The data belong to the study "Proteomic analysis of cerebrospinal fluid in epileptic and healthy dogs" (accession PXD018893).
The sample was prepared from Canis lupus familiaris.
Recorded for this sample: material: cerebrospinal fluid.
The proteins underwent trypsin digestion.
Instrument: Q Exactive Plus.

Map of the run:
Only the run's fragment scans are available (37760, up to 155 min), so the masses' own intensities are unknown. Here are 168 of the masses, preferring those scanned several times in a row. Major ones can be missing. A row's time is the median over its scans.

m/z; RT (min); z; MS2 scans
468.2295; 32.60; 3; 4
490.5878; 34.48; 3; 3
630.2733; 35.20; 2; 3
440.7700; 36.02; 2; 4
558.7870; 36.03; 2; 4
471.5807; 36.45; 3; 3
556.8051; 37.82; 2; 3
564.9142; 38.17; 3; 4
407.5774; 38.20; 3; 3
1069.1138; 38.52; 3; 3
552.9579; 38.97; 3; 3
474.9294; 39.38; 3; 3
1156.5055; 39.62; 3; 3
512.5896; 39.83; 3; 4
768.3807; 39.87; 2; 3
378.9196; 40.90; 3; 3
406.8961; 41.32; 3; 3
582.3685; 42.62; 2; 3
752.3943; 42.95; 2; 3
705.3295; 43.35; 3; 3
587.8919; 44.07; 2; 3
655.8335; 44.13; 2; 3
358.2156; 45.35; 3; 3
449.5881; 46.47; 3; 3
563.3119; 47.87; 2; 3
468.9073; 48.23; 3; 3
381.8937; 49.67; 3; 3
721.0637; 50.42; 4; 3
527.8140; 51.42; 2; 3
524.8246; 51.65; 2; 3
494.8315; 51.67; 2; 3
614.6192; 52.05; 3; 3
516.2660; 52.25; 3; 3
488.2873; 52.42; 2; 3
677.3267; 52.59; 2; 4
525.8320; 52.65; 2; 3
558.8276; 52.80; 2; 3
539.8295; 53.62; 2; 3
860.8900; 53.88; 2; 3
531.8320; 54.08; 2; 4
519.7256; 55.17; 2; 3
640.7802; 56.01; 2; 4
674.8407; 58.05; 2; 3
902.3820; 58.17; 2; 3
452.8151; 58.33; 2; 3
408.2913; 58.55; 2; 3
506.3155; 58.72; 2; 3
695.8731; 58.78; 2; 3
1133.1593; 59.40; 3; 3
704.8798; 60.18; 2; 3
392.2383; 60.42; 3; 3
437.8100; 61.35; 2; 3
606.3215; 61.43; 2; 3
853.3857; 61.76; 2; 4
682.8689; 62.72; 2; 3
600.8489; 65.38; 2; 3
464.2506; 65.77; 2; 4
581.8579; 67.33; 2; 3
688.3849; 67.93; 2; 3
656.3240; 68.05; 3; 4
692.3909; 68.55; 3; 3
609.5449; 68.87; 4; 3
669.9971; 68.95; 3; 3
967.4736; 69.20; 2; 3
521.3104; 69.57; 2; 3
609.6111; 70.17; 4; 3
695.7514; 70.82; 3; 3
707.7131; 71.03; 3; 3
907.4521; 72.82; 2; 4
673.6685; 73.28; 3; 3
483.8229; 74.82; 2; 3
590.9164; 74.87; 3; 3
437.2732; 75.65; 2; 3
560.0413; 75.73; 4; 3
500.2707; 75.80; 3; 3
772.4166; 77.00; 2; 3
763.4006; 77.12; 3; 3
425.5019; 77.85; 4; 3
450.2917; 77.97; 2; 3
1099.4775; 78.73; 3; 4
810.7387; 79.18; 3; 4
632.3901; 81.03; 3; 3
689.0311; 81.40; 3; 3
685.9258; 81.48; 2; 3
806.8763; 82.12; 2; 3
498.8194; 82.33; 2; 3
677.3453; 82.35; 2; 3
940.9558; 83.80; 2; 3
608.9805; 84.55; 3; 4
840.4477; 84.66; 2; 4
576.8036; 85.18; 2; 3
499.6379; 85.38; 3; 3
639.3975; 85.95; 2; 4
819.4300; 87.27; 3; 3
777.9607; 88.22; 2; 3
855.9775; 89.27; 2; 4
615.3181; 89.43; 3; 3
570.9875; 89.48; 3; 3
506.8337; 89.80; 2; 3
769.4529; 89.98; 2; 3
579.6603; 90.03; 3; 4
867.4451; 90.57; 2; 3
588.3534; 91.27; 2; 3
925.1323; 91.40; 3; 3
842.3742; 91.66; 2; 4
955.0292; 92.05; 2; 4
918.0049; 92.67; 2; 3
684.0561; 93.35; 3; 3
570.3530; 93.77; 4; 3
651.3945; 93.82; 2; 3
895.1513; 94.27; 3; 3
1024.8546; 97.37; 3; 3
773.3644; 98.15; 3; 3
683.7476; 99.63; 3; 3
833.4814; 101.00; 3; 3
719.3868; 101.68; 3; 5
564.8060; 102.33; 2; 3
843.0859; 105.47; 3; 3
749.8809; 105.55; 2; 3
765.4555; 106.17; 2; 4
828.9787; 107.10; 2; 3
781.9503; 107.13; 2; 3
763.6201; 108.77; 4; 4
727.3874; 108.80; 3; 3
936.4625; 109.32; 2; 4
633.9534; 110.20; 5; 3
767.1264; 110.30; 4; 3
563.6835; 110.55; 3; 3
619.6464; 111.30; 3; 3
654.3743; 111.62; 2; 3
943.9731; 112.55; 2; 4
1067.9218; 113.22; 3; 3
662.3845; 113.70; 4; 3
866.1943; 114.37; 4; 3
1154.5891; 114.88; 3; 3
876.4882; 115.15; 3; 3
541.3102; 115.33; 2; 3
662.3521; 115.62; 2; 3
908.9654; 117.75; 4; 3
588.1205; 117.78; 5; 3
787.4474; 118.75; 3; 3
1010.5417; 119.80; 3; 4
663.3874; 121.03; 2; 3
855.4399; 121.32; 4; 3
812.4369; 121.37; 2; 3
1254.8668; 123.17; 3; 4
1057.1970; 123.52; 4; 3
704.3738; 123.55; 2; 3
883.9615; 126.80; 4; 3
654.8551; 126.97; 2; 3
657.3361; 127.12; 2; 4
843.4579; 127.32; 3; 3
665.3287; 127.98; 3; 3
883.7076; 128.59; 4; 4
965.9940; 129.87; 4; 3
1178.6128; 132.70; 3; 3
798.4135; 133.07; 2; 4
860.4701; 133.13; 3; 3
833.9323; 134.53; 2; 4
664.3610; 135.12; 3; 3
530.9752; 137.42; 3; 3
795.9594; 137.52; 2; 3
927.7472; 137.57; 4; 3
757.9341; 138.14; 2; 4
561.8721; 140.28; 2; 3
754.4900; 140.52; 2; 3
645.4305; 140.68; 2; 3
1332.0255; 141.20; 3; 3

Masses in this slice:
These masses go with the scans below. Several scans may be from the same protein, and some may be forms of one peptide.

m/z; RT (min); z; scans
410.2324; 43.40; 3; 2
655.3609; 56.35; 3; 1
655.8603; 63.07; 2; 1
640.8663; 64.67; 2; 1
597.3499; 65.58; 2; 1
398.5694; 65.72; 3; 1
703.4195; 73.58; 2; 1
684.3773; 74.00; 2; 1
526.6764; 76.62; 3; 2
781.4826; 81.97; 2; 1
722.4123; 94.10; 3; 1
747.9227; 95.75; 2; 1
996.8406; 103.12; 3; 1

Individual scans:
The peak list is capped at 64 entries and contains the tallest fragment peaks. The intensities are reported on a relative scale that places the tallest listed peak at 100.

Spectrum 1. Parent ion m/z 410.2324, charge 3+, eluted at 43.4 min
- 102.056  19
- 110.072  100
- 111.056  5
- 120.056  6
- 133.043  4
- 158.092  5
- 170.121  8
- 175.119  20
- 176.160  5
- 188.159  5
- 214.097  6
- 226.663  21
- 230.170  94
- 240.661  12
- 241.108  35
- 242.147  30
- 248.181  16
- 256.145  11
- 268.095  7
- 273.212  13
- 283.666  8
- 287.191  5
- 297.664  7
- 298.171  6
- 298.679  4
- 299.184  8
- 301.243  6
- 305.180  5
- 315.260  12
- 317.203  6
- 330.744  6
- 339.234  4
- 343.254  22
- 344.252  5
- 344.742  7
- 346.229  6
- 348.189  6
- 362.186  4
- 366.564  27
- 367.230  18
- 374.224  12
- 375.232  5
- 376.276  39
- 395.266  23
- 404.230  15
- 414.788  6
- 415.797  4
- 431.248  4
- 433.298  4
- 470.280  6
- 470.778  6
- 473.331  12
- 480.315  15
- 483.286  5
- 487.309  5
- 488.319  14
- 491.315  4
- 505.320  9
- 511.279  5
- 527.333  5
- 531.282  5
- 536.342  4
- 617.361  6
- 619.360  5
First choice: [+229.1629]-GSHTELTVR (confidence 99%)
Protein: Neural cell adhesion molecule 2 (NCAM2, A0A8C0NYG7)
Explained peaks: 175.119 -> y1; 375.232 -> y3; 488.319 -> y4; 617.361 -> y5; 287.191 -> b1; 374.224 -> b2; 511.279 -> b3; 256.145 -> b3(2+); 158.092 -> y1-17; 297.664 -> b4-18(2+); 362.186 -> b5-18(2+); 346.229 -> a2; 483.286 -> a3; 404.230 -> prec-18(3+); 102.056 -> E immonium; 110.072 -> H immonium; 230.170 -> tag ion

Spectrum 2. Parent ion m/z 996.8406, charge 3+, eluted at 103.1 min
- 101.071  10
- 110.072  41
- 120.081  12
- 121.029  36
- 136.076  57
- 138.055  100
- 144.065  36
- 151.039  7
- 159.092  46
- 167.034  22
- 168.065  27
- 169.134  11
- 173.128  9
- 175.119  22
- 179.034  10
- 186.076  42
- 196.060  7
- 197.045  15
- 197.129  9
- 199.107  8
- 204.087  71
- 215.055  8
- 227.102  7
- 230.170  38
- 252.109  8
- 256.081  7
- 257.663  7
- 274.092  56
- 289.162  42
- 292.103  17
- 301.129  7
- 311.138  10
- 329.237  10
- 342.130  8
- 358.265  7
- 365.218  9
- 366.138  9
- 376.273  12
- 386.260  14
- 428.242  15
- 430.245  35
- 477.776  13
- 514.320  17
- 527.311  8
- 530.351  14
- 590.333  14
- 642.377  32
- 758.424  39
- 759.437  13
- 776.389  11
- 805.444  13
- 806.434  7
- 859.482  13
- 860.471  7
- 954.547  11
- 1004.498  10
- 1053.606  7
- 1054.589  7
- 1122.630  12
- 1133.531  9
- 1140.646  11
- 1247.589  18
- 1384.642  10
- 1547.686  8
First choice: [+229.1629]-VSSSPAPVVSWLYHNEEVTALSDNR at M+2 (confidence 99%)
Protein: Neural cell adhesion molecule 2 (NCAM2, A0A8C0NYG7)
Explained peaks: 175.119 -> y1; 289.162 -> y2; 776.389 -> y7; 1004.498 -> y9; 1133.531 -> y10; 1247.589 -> y11; 1384.642 -> y12; 329.237 -> b1; 590.333 -> b4; 758.424 -> b6; 954.547 -> b8; 1053.606 -> b9; 1140.646 -> b10; 1122.630 -> b10-18; 365.218 -> internal PAPV; 110.072 -> H immonium; 136.076 -> Y immonium; 159.092 -> W immonium; 230.170 -> tag ion

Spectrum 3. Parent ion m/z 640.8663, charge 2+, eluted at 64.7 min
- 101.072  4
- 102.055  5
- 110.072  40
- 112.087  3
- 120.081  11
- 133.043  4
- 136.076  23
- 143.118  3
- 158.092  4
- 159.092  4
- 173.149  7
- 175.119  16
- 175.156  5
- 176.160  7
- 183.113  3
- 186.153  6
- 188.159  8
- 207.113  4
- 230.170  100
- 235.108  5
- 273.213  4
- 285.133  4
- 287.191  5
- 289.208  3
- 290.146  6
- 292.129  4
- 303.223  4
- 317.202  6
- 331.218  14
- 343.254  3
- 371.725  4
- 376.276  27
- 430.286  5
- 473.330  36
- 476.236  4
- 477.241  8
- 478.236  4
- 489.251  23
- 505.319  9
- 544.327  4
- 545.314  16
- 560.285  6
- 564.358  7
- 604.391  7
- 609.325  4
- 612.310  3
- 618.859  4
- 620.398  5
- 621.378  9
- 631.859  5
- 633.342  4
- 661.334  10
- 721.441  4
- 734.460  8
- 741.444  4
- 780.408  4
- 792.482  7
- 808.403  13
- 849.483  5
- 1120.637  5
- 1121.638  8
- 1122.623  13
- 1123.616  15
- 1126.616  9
First choice: [+229.1629]-SGDATFPK[+229.1629] (confidence 99%)
Protein: Ig-like domain-containing protein (A0A8C0S9H5)
Explained peaks: 376.276 -> y1; 473.330 -> y2; 620.398 -> y3; 721.441 -> y4; 792.482 -> y5; 317.202 -> b1; 489.251 -> b3; 560.285 -> b4; 661.334 -> b5; 808.403 -> b6; 289.208 -> a1; 633.342 -> a5; 780.408 -> a6; 631.859 -> prec-18(2+); 120.081 -> F immonium; 230.170 -> tag ion
Another precursor seems to contribute: [+229.1629]-TVDIGSTK[+229.1629], charge 2, m/z 639.89; its peaks: 430.286 -> b2; 545.314 -> b3; 564.358 -> y3; 621.378 -> y4; 734.460 -> y5; 849.483 -> y6

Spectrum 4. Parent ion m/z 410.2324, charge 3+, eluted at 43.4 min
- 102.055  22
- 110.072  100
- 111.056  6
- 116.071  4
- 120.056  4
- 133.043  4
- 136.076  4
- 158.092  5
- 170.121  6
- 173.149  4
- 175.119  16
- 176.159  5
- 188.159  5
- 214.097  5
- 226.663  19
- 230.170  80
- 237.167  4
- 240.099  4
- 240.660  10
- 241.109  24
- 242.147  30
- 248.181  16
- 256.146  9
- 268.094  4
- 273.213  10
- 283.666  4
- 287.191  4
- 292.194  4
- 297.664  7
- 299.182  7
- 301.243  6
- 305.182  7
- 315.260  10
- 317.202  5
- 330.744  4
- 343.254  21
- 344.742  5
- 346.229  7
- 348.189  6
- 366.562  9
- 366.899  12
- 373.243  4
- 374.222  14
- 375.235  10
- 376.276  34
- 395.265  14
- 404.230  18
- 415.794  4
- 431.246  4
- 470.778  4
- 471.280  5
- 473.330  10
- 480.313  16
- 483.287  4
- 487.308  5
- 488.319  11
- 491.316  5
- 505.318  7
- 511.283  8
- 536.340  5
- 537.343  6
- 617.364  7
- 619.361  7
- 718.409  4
Same precursor as scan 1 and at about the same time. The peaks in common include that scan's b1, b2, b3, b3(2+), y1, y3, y4 and y5.
First choice: [+229.1629]-GSHTELTVR (confidence 99%)
Protein: Neural cell adhesion molecule 2 (NCAM2, A0A8C0NYG7)
Explained peaks: 175.119 -> y1; 375.235 -> y3; 488.319 -> y4; 617.364 -> y5; 718.409 -> y6; 287.191 -> b1; 374.222 -> b2; 511.283 -> b3; 256.146 -> b3(2+); 158.092 -> y1-17; 297.664 -> b4-18(2+); 346.229 -> a2; 483.287 -> a3; 404.230 -> prec-18(3+); 102.055 -> E immonium; 110.072 -> H immonium; 230.170 -> tag ion

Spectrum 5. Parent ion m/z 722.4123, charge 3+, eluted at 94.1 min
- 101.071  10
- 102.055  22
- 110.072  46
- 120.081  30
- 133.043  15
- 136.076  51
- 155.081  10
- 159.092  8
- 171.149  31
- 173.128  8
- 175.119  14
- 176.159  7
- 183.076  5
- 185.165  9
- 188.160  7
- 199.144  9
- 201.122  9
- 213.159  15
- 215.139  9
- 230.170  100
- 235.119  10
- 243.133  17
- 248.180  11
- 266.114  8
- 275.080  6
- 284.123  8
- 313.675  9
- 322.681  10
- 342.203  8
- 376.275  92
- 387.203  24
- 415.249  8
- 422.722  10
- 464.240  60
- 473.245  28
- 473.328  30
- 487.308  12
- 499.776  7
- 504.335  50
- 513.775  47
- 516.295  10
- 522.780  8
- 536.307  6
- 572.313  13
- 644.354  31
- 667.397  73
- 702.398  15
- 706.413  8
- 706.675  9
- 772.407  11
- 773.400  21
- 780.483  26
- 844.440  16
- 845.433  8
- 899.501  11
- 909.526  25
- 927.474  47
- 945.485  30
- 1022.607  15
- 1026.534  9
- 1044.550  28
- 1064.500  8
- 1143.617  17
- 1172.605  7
First choice: [+229.1629]-GQTQEATVVLEIYQK[+229.1629] (confidence 99%)
Protein: Neural cell adhesion molecule 2 (NCAM2, A0A8C0NYG7)
Explained peaks: 376.275 -> y1; 504.335 -> y2; 667.397 -> y3; 780.483 -> y4; 909.526 -> y5; 1022.607 -> y6; 415.249 -> b2; 516.295 -> b3; 644.354 -> b4; 773.400 -> b5; 844.440 -> b6; 945.485 -> b7; 1044.550 -> b8; 1143.617 -> b9; 487.308 -> y2-17; 927.474 -> b7-18; 1026.534 -> b8-18; 171.149 -> internal VV-28; 173.128 -> internal TV-28; 185.165 -> internal VL-28; 199.144 -> internal VV; 201.122 -> internal TV; 213.159 -> internal VL; 215.139 -> internal LE-28; 243.133 -> internal LE; 342.203 -> internal VLE; 101.071 -> Q immonium; 102.055 -> E immonium; 136.076 -> Y immonium; 230.170 -> tag ion

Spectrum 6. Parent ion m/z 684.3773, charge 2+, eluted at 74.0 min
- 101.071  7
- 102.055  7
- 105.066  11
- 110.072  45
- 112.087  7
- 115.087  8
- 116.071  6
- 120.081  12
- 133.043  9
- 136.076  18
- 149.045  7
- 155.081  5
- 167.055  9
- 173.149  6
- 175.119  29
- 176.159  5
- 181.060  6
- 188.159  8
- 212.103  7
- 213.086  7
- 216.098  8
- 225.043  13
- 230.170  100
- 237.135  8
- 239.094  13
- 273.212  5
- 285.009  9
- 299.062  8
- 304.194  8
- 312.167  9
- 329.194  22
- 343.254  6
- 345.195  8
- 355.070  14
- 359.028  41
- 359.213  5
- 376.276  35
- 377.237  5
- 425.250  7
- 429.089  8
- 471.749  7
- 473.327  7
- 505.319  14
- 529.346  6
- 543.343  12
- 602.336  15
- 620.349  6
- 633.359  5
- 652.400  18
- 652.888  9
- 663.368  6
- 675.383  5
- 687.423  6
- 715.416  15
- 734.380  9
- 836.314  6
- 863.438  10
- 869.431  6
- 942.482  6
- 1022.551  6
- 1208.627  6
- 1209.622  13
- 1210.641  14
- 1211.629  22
First choice: [+229.1629]-FIEEN[+0.9840]EK[+229.1629] (confidence 50%) or another sequence or form (confidence 50%)
Protein: Neural cell adhesion molecule 2 (NCAM2, A0A8C0NYG7), if the peptide is right
Explained peaks: 376.276 -> y1; 505.319 -> y2; 620.349 -> y3; 377.237 -> b1; 863.438 -> b5; 602.336 -> y3-18; 675.383 -> prec-18(2+); 102.055 -> E immonium; 120.081 -> F immonium; 230.170 -> tag ion

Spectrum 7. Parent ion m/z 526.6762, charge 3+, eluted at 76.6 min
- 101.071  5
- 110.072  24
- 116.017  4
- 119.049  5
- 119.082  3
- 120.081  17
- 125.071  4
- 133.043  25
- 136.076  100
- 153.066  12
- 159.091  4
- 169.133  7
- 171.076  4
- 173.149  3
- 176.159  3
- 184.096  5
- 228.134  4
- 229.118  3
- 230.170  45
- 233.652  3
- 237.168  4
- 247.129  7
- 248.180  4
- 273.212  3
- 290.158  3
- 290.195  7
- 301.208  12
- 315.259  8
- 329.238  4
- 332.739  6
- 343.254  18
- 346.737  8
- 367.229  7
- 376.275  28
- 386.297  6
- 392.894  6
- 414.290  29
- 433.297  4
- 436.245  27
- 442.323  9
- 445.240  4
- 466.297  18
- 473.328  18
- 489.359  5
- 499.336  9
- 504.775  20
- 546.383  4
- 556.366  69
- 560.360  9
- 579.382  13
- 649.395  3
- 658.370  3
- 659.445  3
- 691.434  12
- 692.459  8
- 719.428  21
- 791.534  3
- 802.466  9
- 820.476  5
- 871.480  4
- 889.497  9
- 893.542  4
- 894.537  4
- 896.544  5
First choice: [+229.1629]-VHLIVQVSPK[+229.1629] (confidence 99%)
Protein: Ig-like domain-containing protein (A0A8C0S9H5)
Explained peaks: 376.275 -> y1; 473.328 -> y2; 237.168 -> y2(2+); 560.360 -> y3; 329.238 -> b1; 466.297 -> b2; 233.652 -> b2(2+); 579.382 -> b3; 290.195 -> b3(2+); 692.459 -> b4; 346.737 -> b4(2+); 791.534 -> b5; 101.071 -> Q immonium; 110.072 -> H immonium; 230.170 -> tag ion

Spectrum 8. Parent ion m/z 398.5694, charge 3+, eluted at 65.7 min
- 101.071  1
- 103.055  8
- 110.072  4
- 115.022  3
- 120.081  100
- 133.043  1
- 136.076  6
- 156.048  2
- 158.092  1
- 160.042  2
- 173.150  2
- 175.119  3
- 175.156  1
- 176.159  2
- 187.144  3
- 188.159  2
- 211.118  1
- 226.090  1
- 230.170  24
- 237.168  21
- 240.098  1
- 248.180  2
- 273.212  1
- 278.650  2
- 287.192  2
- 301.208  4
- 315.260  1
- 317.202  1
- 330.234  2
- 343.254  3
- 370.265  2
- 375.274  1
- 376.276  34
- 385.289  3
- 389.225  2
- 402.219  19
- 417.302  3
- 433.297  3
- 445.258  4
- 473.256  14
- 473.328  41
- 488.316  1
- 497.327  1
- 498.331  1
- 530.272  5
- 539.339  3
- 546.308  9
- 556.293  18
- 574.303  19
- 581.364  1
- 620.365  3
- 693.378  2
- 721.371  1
Against scan 3, the neutral mass is about 87.03 Da lighter. The peaks in common include that scan's y1 and y2. Moved by the same mass: that scan's b3 to 402.219 (b2 here), b4 to 473.256 (b3 here), b5 to 574.303 (b4 here), b6 to 721.371 (b5 here).
First choice: [+229.1629]-GDATFPK[+229.1629] (confidence 98%)
Protein: Ig-like domain-containing protein (A0A8C0S9H5)
Explained peaks: 376.276 -> y1; 473.328 -> y2; 237.168 -> y2(2+); 287.192 -> b1; 402.219 -> b2; 473.256 -> b3; 574.303 -> b4; 721.371 -> b5; 556.293 -> b4-18; 445.258 -> a3; 546.308 -> a4; 693.378 -> a5; 120.081 -> F immonium; 230.170 -> tag ion

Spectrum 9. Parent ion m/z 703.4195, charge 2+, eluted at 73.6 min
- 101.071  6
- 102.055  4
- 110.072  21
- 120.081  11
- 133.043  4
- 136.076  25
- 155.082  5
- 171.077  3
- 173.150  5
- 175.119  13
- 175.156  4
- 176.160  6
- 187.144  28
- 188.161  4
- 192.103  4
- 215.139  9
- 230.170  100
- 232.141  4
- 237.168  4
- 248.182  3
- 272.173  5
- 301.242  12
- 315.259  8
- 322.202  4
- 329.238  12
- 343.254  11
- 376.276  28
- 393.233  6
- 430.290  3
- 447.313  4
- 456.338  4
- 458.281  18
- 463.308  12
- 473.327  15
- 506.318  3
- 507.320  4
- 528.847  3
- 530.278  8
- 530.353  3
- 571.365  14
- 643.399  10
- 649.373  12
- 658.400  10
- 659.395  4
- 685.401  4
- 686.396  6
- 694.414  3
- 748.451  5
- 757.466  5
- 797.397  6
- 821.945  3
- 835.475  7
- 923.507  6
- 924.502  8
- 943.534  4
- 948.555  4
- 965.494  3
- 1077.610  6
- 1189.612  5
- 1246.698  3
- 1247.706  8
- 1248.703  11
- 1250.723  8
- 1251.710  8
First choice: [+229.1629]-VELSVGESK[+229.1629] (confidence 99%)
Protein: Neural cell adhesion molecule 2 (NCAM2, A0A8C0NYG7)
Explained peaks: 376.276 -> y1; 463.308 -> y2; 649.373 -> y4; 835.475 -> y6; 948.555 -> y7; 329.238 -> b1; 458.281 -> b2; 571.365 -> b3; 658.400 -> b4; 757.466 -> b5; 943.534 -> b7; 301.242 -> a1; 430.290 -> a2; 694.414 -> prec-18(2+); 102.055 -> E immonium; 230.170 -> tag ion

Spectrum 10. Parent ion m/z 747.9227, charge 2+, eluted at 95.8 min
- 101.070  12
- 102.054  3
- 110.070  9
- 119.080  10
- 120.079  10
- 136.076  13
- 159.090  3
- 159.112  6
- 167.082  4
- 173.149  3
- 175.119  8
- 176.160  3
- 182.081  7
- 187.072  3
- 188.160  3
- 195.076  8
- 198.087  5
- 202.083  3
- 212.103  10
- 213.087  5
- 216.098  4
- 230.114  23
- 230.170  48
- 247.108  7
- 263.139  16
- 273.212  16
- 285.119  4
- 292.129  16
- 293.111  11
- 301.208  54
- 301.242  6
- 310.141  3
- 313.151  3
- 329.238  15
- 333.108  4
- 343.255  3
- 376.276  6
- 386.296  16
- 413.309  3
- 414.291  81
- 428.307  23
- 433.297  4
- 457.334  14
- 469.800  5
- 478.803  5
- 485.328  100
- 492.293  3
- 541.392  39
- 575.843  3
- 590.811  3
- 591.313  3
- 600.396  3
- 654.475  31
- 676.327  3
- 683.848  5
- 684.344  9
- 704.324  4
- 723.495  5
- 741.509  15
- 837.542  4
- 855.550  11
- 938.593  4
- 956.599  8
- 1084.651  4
First choice: [+229.1629]-VVLLSNTQTQY (confidence 99%)
Protein: Ig-like domain-containing protein (A0A8C0S9H5)
Explained peaks: 182.081 -> y1; 310.141 -> y2; 329.238 -> b1; 428.307 -> b2; 541.392 -> b3; 654.475 -> b4; 741.509 -> b5; 855.550 -> b6; 956.599 -> b7; 1084.651 -> b8; 292.129 -> y2-18; 293.111 -> y2-17; 723.495 -> b5-18; 837.542 -> b6-18; 938.593 -> b7-18; 301.242 -> a1; 101.070 -> Q immonium; 136.076 -> Y immonium; 230.170 -> tag ion

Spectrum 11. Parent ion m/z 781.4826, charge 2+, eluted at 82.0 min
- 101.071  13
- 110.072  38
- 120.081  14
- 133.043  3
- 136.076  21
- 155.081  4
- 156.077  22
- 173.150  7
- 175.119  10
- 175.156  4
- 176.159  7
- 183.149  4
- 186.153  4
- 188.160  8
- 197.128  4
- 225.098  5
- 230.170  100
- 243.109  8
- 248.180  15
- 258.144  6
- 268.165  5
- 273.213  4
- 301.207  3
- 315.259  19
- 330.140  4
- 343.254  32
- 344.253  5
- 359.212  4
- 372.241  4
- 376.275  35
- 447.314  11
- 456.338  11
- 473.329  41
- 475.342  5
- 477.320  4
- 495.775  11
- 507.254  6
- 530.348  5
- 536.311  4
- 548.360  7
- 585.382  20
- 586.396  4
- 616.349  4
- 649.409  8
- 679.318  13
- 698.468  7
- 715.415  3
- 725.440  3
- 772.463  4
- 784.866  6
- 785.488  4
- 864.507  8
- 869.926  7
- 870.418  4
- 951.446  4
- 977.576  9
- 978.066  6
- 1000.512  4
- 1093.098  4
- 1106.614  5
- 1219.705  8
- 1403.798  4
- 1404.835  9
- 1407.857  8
First choice: [+229.1629]-IIELSQTTAK[+229.1629] (confidence 99%)
Protein: Neural cell adhesion molecule 2 (NCAM2, A0A8C0NYG7)
Explained peaks: 376.275 -> y1; 447.314 -> y2; 548.360 -> y3; 649.409 -> y4; 864.507 -> y6; 977.576 -> y7; 1106.614 -> y8; 1219.705 -> y9; 343.254 -> b1; 456.338 -> b2; 585.382 -> b3; 698.468 -> b4; 785.488 -> b5; 530.348 -> y3-18; 315.259 -> a1; 772.463 -> prec-18(2+); 101.071 -> Q immonium; 230.170 -> tag ion

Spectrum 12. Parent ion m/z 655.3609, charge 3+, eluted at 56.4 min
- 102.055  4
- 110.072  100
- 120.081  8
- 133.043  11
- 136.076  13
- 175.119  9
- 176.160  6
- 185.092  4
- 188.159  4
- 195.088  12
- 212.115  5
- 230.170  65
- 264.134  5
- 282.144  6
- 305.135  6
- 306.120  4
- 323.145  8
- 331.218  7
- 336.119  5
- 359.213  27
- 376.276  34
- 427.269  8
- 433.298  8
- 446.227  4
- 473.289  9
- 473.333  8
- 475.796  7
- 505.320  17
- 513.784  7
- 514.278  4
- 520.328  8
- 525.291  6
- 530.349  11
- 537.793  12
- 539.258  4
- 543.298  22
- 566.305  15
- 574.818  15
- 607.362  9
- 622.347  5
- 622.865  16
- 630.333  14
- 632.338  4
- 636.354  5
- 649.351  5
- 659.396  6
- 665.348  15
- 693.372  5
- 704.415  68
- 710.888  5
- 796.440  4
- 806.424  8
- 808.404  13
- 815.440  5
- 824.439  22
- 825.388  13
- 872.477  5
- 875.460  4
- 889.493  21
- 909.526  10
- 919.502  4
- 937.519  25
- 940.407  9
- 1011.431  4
First choice: [+229.1629]-EPSPPSIHGQPSSGK[+229.1629] at M+1 (confidence 99%)
Protein: Neural cell adhesion molecule 2 (NCAM2, A0A8C0NYG7)
Explained peaks: 376.276 -> y1; 433.298 -> y2; 520.328 -> y3; 607.362 -> y4; 704.415 -> y5; 889.493 -> y7; 513.784 -> y8(2+); 710.888 -> y12(2+); 359.213 -> b1; 543.298 -> b3; 824.439 -> b6; 937.519 -> b7; 537.793 -> b8(2+); 566.305 -> b9(2+); 630.333 -> b10(2+); 815.440 -> y6-17; 525.291 -> b3-18; 806.424 -> b6-18; 919.502 -> b7-18; 331.218 -> a1; 796.440 -> a6; 909.526 -> a7; 649.351 -> prec-17(3+); 185.092 -> internal PS; 195.088 -> internal HG; 264.134 -> internal PSP-18; 282.144 -> internal PSP; 323.145 -> internal HGQ; 102.055 -> E immonium; 110.072 -> H immonium; 230.170 -> tag ion

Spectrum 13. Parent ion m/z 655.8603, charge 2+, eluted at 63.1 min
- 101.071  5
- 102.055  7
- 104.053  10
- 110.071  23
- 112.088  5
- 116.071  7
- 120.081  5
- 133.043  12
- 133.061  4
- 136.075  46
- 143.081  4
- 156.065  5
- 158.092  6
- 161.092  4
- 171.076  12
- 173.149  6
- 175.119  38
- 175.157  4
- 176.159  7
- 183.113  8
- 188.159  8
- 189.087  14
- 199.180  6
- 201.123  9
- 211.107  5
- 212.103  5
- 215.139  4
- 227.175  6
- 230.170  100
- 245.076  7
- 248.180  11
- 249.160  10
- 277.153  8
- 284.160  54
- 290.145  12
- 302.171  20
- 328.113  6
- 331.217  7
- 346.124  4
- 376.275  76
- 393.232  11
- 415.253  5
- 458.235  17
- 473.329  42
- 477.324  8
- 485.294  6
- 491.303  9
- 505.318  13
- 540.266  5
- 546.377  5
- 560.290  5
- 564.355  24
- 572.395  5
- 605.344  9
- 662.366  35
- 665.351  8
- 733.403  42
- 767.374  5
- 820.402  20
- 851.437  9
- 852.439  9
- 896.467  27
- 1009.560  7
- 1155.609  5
First choice: STILYAGNDK[+229.1629] (confidence 99%)
Protein: Ig-like domain-containing protein (A0A8C0S9H5)
Explained peaks: 376.275 -> y1; 491.303 -> y2; 605.344 -> y3; 662.366 -> y4; 733.403 -> y5; 896.467 -> y6; 189.087 -> b2; 302.171 -> b3; 415.253 -> b4; 171.076 -> b2-18; 284.160 -> b3-18; 161.092 -> a2; 136.075 -> Y immonium; 230.170 -> tag ion

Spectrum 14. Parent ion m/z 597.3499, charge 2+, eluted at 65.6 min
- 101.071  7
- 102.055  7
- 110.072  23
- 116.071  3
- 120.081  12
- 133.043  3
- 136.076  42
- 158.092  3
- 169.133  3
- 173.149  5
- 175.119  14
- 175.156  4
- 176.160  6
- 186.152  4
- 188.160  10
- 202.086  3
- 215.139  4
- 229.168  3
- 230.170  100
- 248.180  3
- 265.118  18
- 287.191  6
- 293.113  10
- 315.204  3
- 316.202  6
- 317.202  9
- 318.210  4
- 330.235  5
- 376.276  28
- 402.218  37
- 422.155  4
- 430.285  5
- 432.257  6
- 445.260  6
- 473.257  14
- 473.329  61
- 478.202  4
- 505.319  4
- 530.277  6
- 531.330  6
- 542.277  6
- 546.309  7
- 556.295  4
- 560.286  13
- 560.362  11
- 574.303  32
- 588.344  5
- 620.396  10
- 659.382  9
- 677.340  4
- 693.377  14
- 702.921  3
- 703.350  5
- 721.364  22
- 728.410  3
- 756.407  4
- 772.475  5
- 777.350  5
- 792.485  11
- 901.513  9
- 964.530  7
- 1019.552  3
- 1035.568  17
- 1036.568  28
Same neutral mass as scan 8, in a different charge state and at about the same time. The peaks in common include that scan's b1, b2, b3, b4, b5, y1 and y2.
First choice: [+229.1629]-GDATFPK[+229.1629] (confidence 99%)
Protein: Ig-like domain-containing protein (A0A8C0S9H5)
Explained peaks: 376.276 -> y1; 473.329 -> y2; 620.396 -> y3; 792.485 -> y5; 287.191 -> b1; 402.218 -> b2; 473.257 -> b3; 574.303 -> b4; 721.364 -> b5; 556.295 -> b4-18; 445.260 -> a3; 546.309 -> a4; 693.377 -> a5; 588.344 -> prec-18(2+); 120.081 -> F immonium; 230.170 -> tag ion

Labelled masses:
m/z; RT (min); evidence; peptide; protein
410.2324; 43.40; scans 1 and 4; [+229.1629]-GSHTELTVR; NCAM2
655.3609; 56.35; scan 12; [+229.1629]-EPSPPSIHGQPSSGK[+229.1629] at M+1; NCAM2
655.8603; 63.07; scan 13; STILYAGNDK[+229.1629]; Ig-like domain-containing protein (A0A8C0S9H5)
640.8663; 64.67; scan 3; [+229.1629]-SGDATFPK[+229.1629]; Ig-like domain-containing protein (A0A8C0S9H5)
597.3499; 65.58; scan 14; [+229.1629]-GDATFPK[+229.1629]; Ig-like domain-containing protein (A0A8C0S9H5)
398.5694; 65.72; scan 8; [+229.1629]-GDATFPK[+229.1629]; Ig-like domain-containing protein (A0A8C0S9H5)
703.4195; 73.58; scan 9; [+229.1629]-VELSVGESK[+229.1629]; NCAM2
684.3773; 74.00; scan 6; [+229.1629]-FIEEN[+0.9840]EK[+229.1629] (uncertain); NCAM2, if the peptide is right
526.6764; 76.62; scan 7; [+229.1629]-VHLIVQVSPK[+229.1629]; Ig-like domain-containing protein (A0A8C0S9H5)
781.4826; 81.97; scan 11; [+229.1629]-IIELSQTTAK[+229.1629]; NCAM2
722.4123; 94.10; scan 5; [+229.1629]-GQTQEATVVLEIYQK[+229.1629]; NCAM2
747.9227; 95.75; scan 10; [+229.1629]-VVLLSNTQTQY; Ig-like domain-containing protein (A0A8C0S9H5)
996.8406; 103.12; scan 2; [+229.1629]-VSSSPAPVVSWLYHNEEVTALSDNR at M+2; NCAM2

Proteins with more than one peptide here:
- Scans 1, 2, 4, 5, 9, 11 and 12: 6 peptides of Neural cell adhesion molecule 2 (NCAM2, A0A8C0NYG7). These scans cover residues 54-62, 124-138, 162-186, 285-293, 528-537 and 617-631 of its 861 residues. Scan 6 may belong here too.
- Scans 3, 7, 8, 10, 13 and 14: 5 peptides of Ig-like domain-containing protein (A0A8C0S9H5). These scans cover residues 33-40, 72-81, 88-98 and 128-137 of its 354 residues.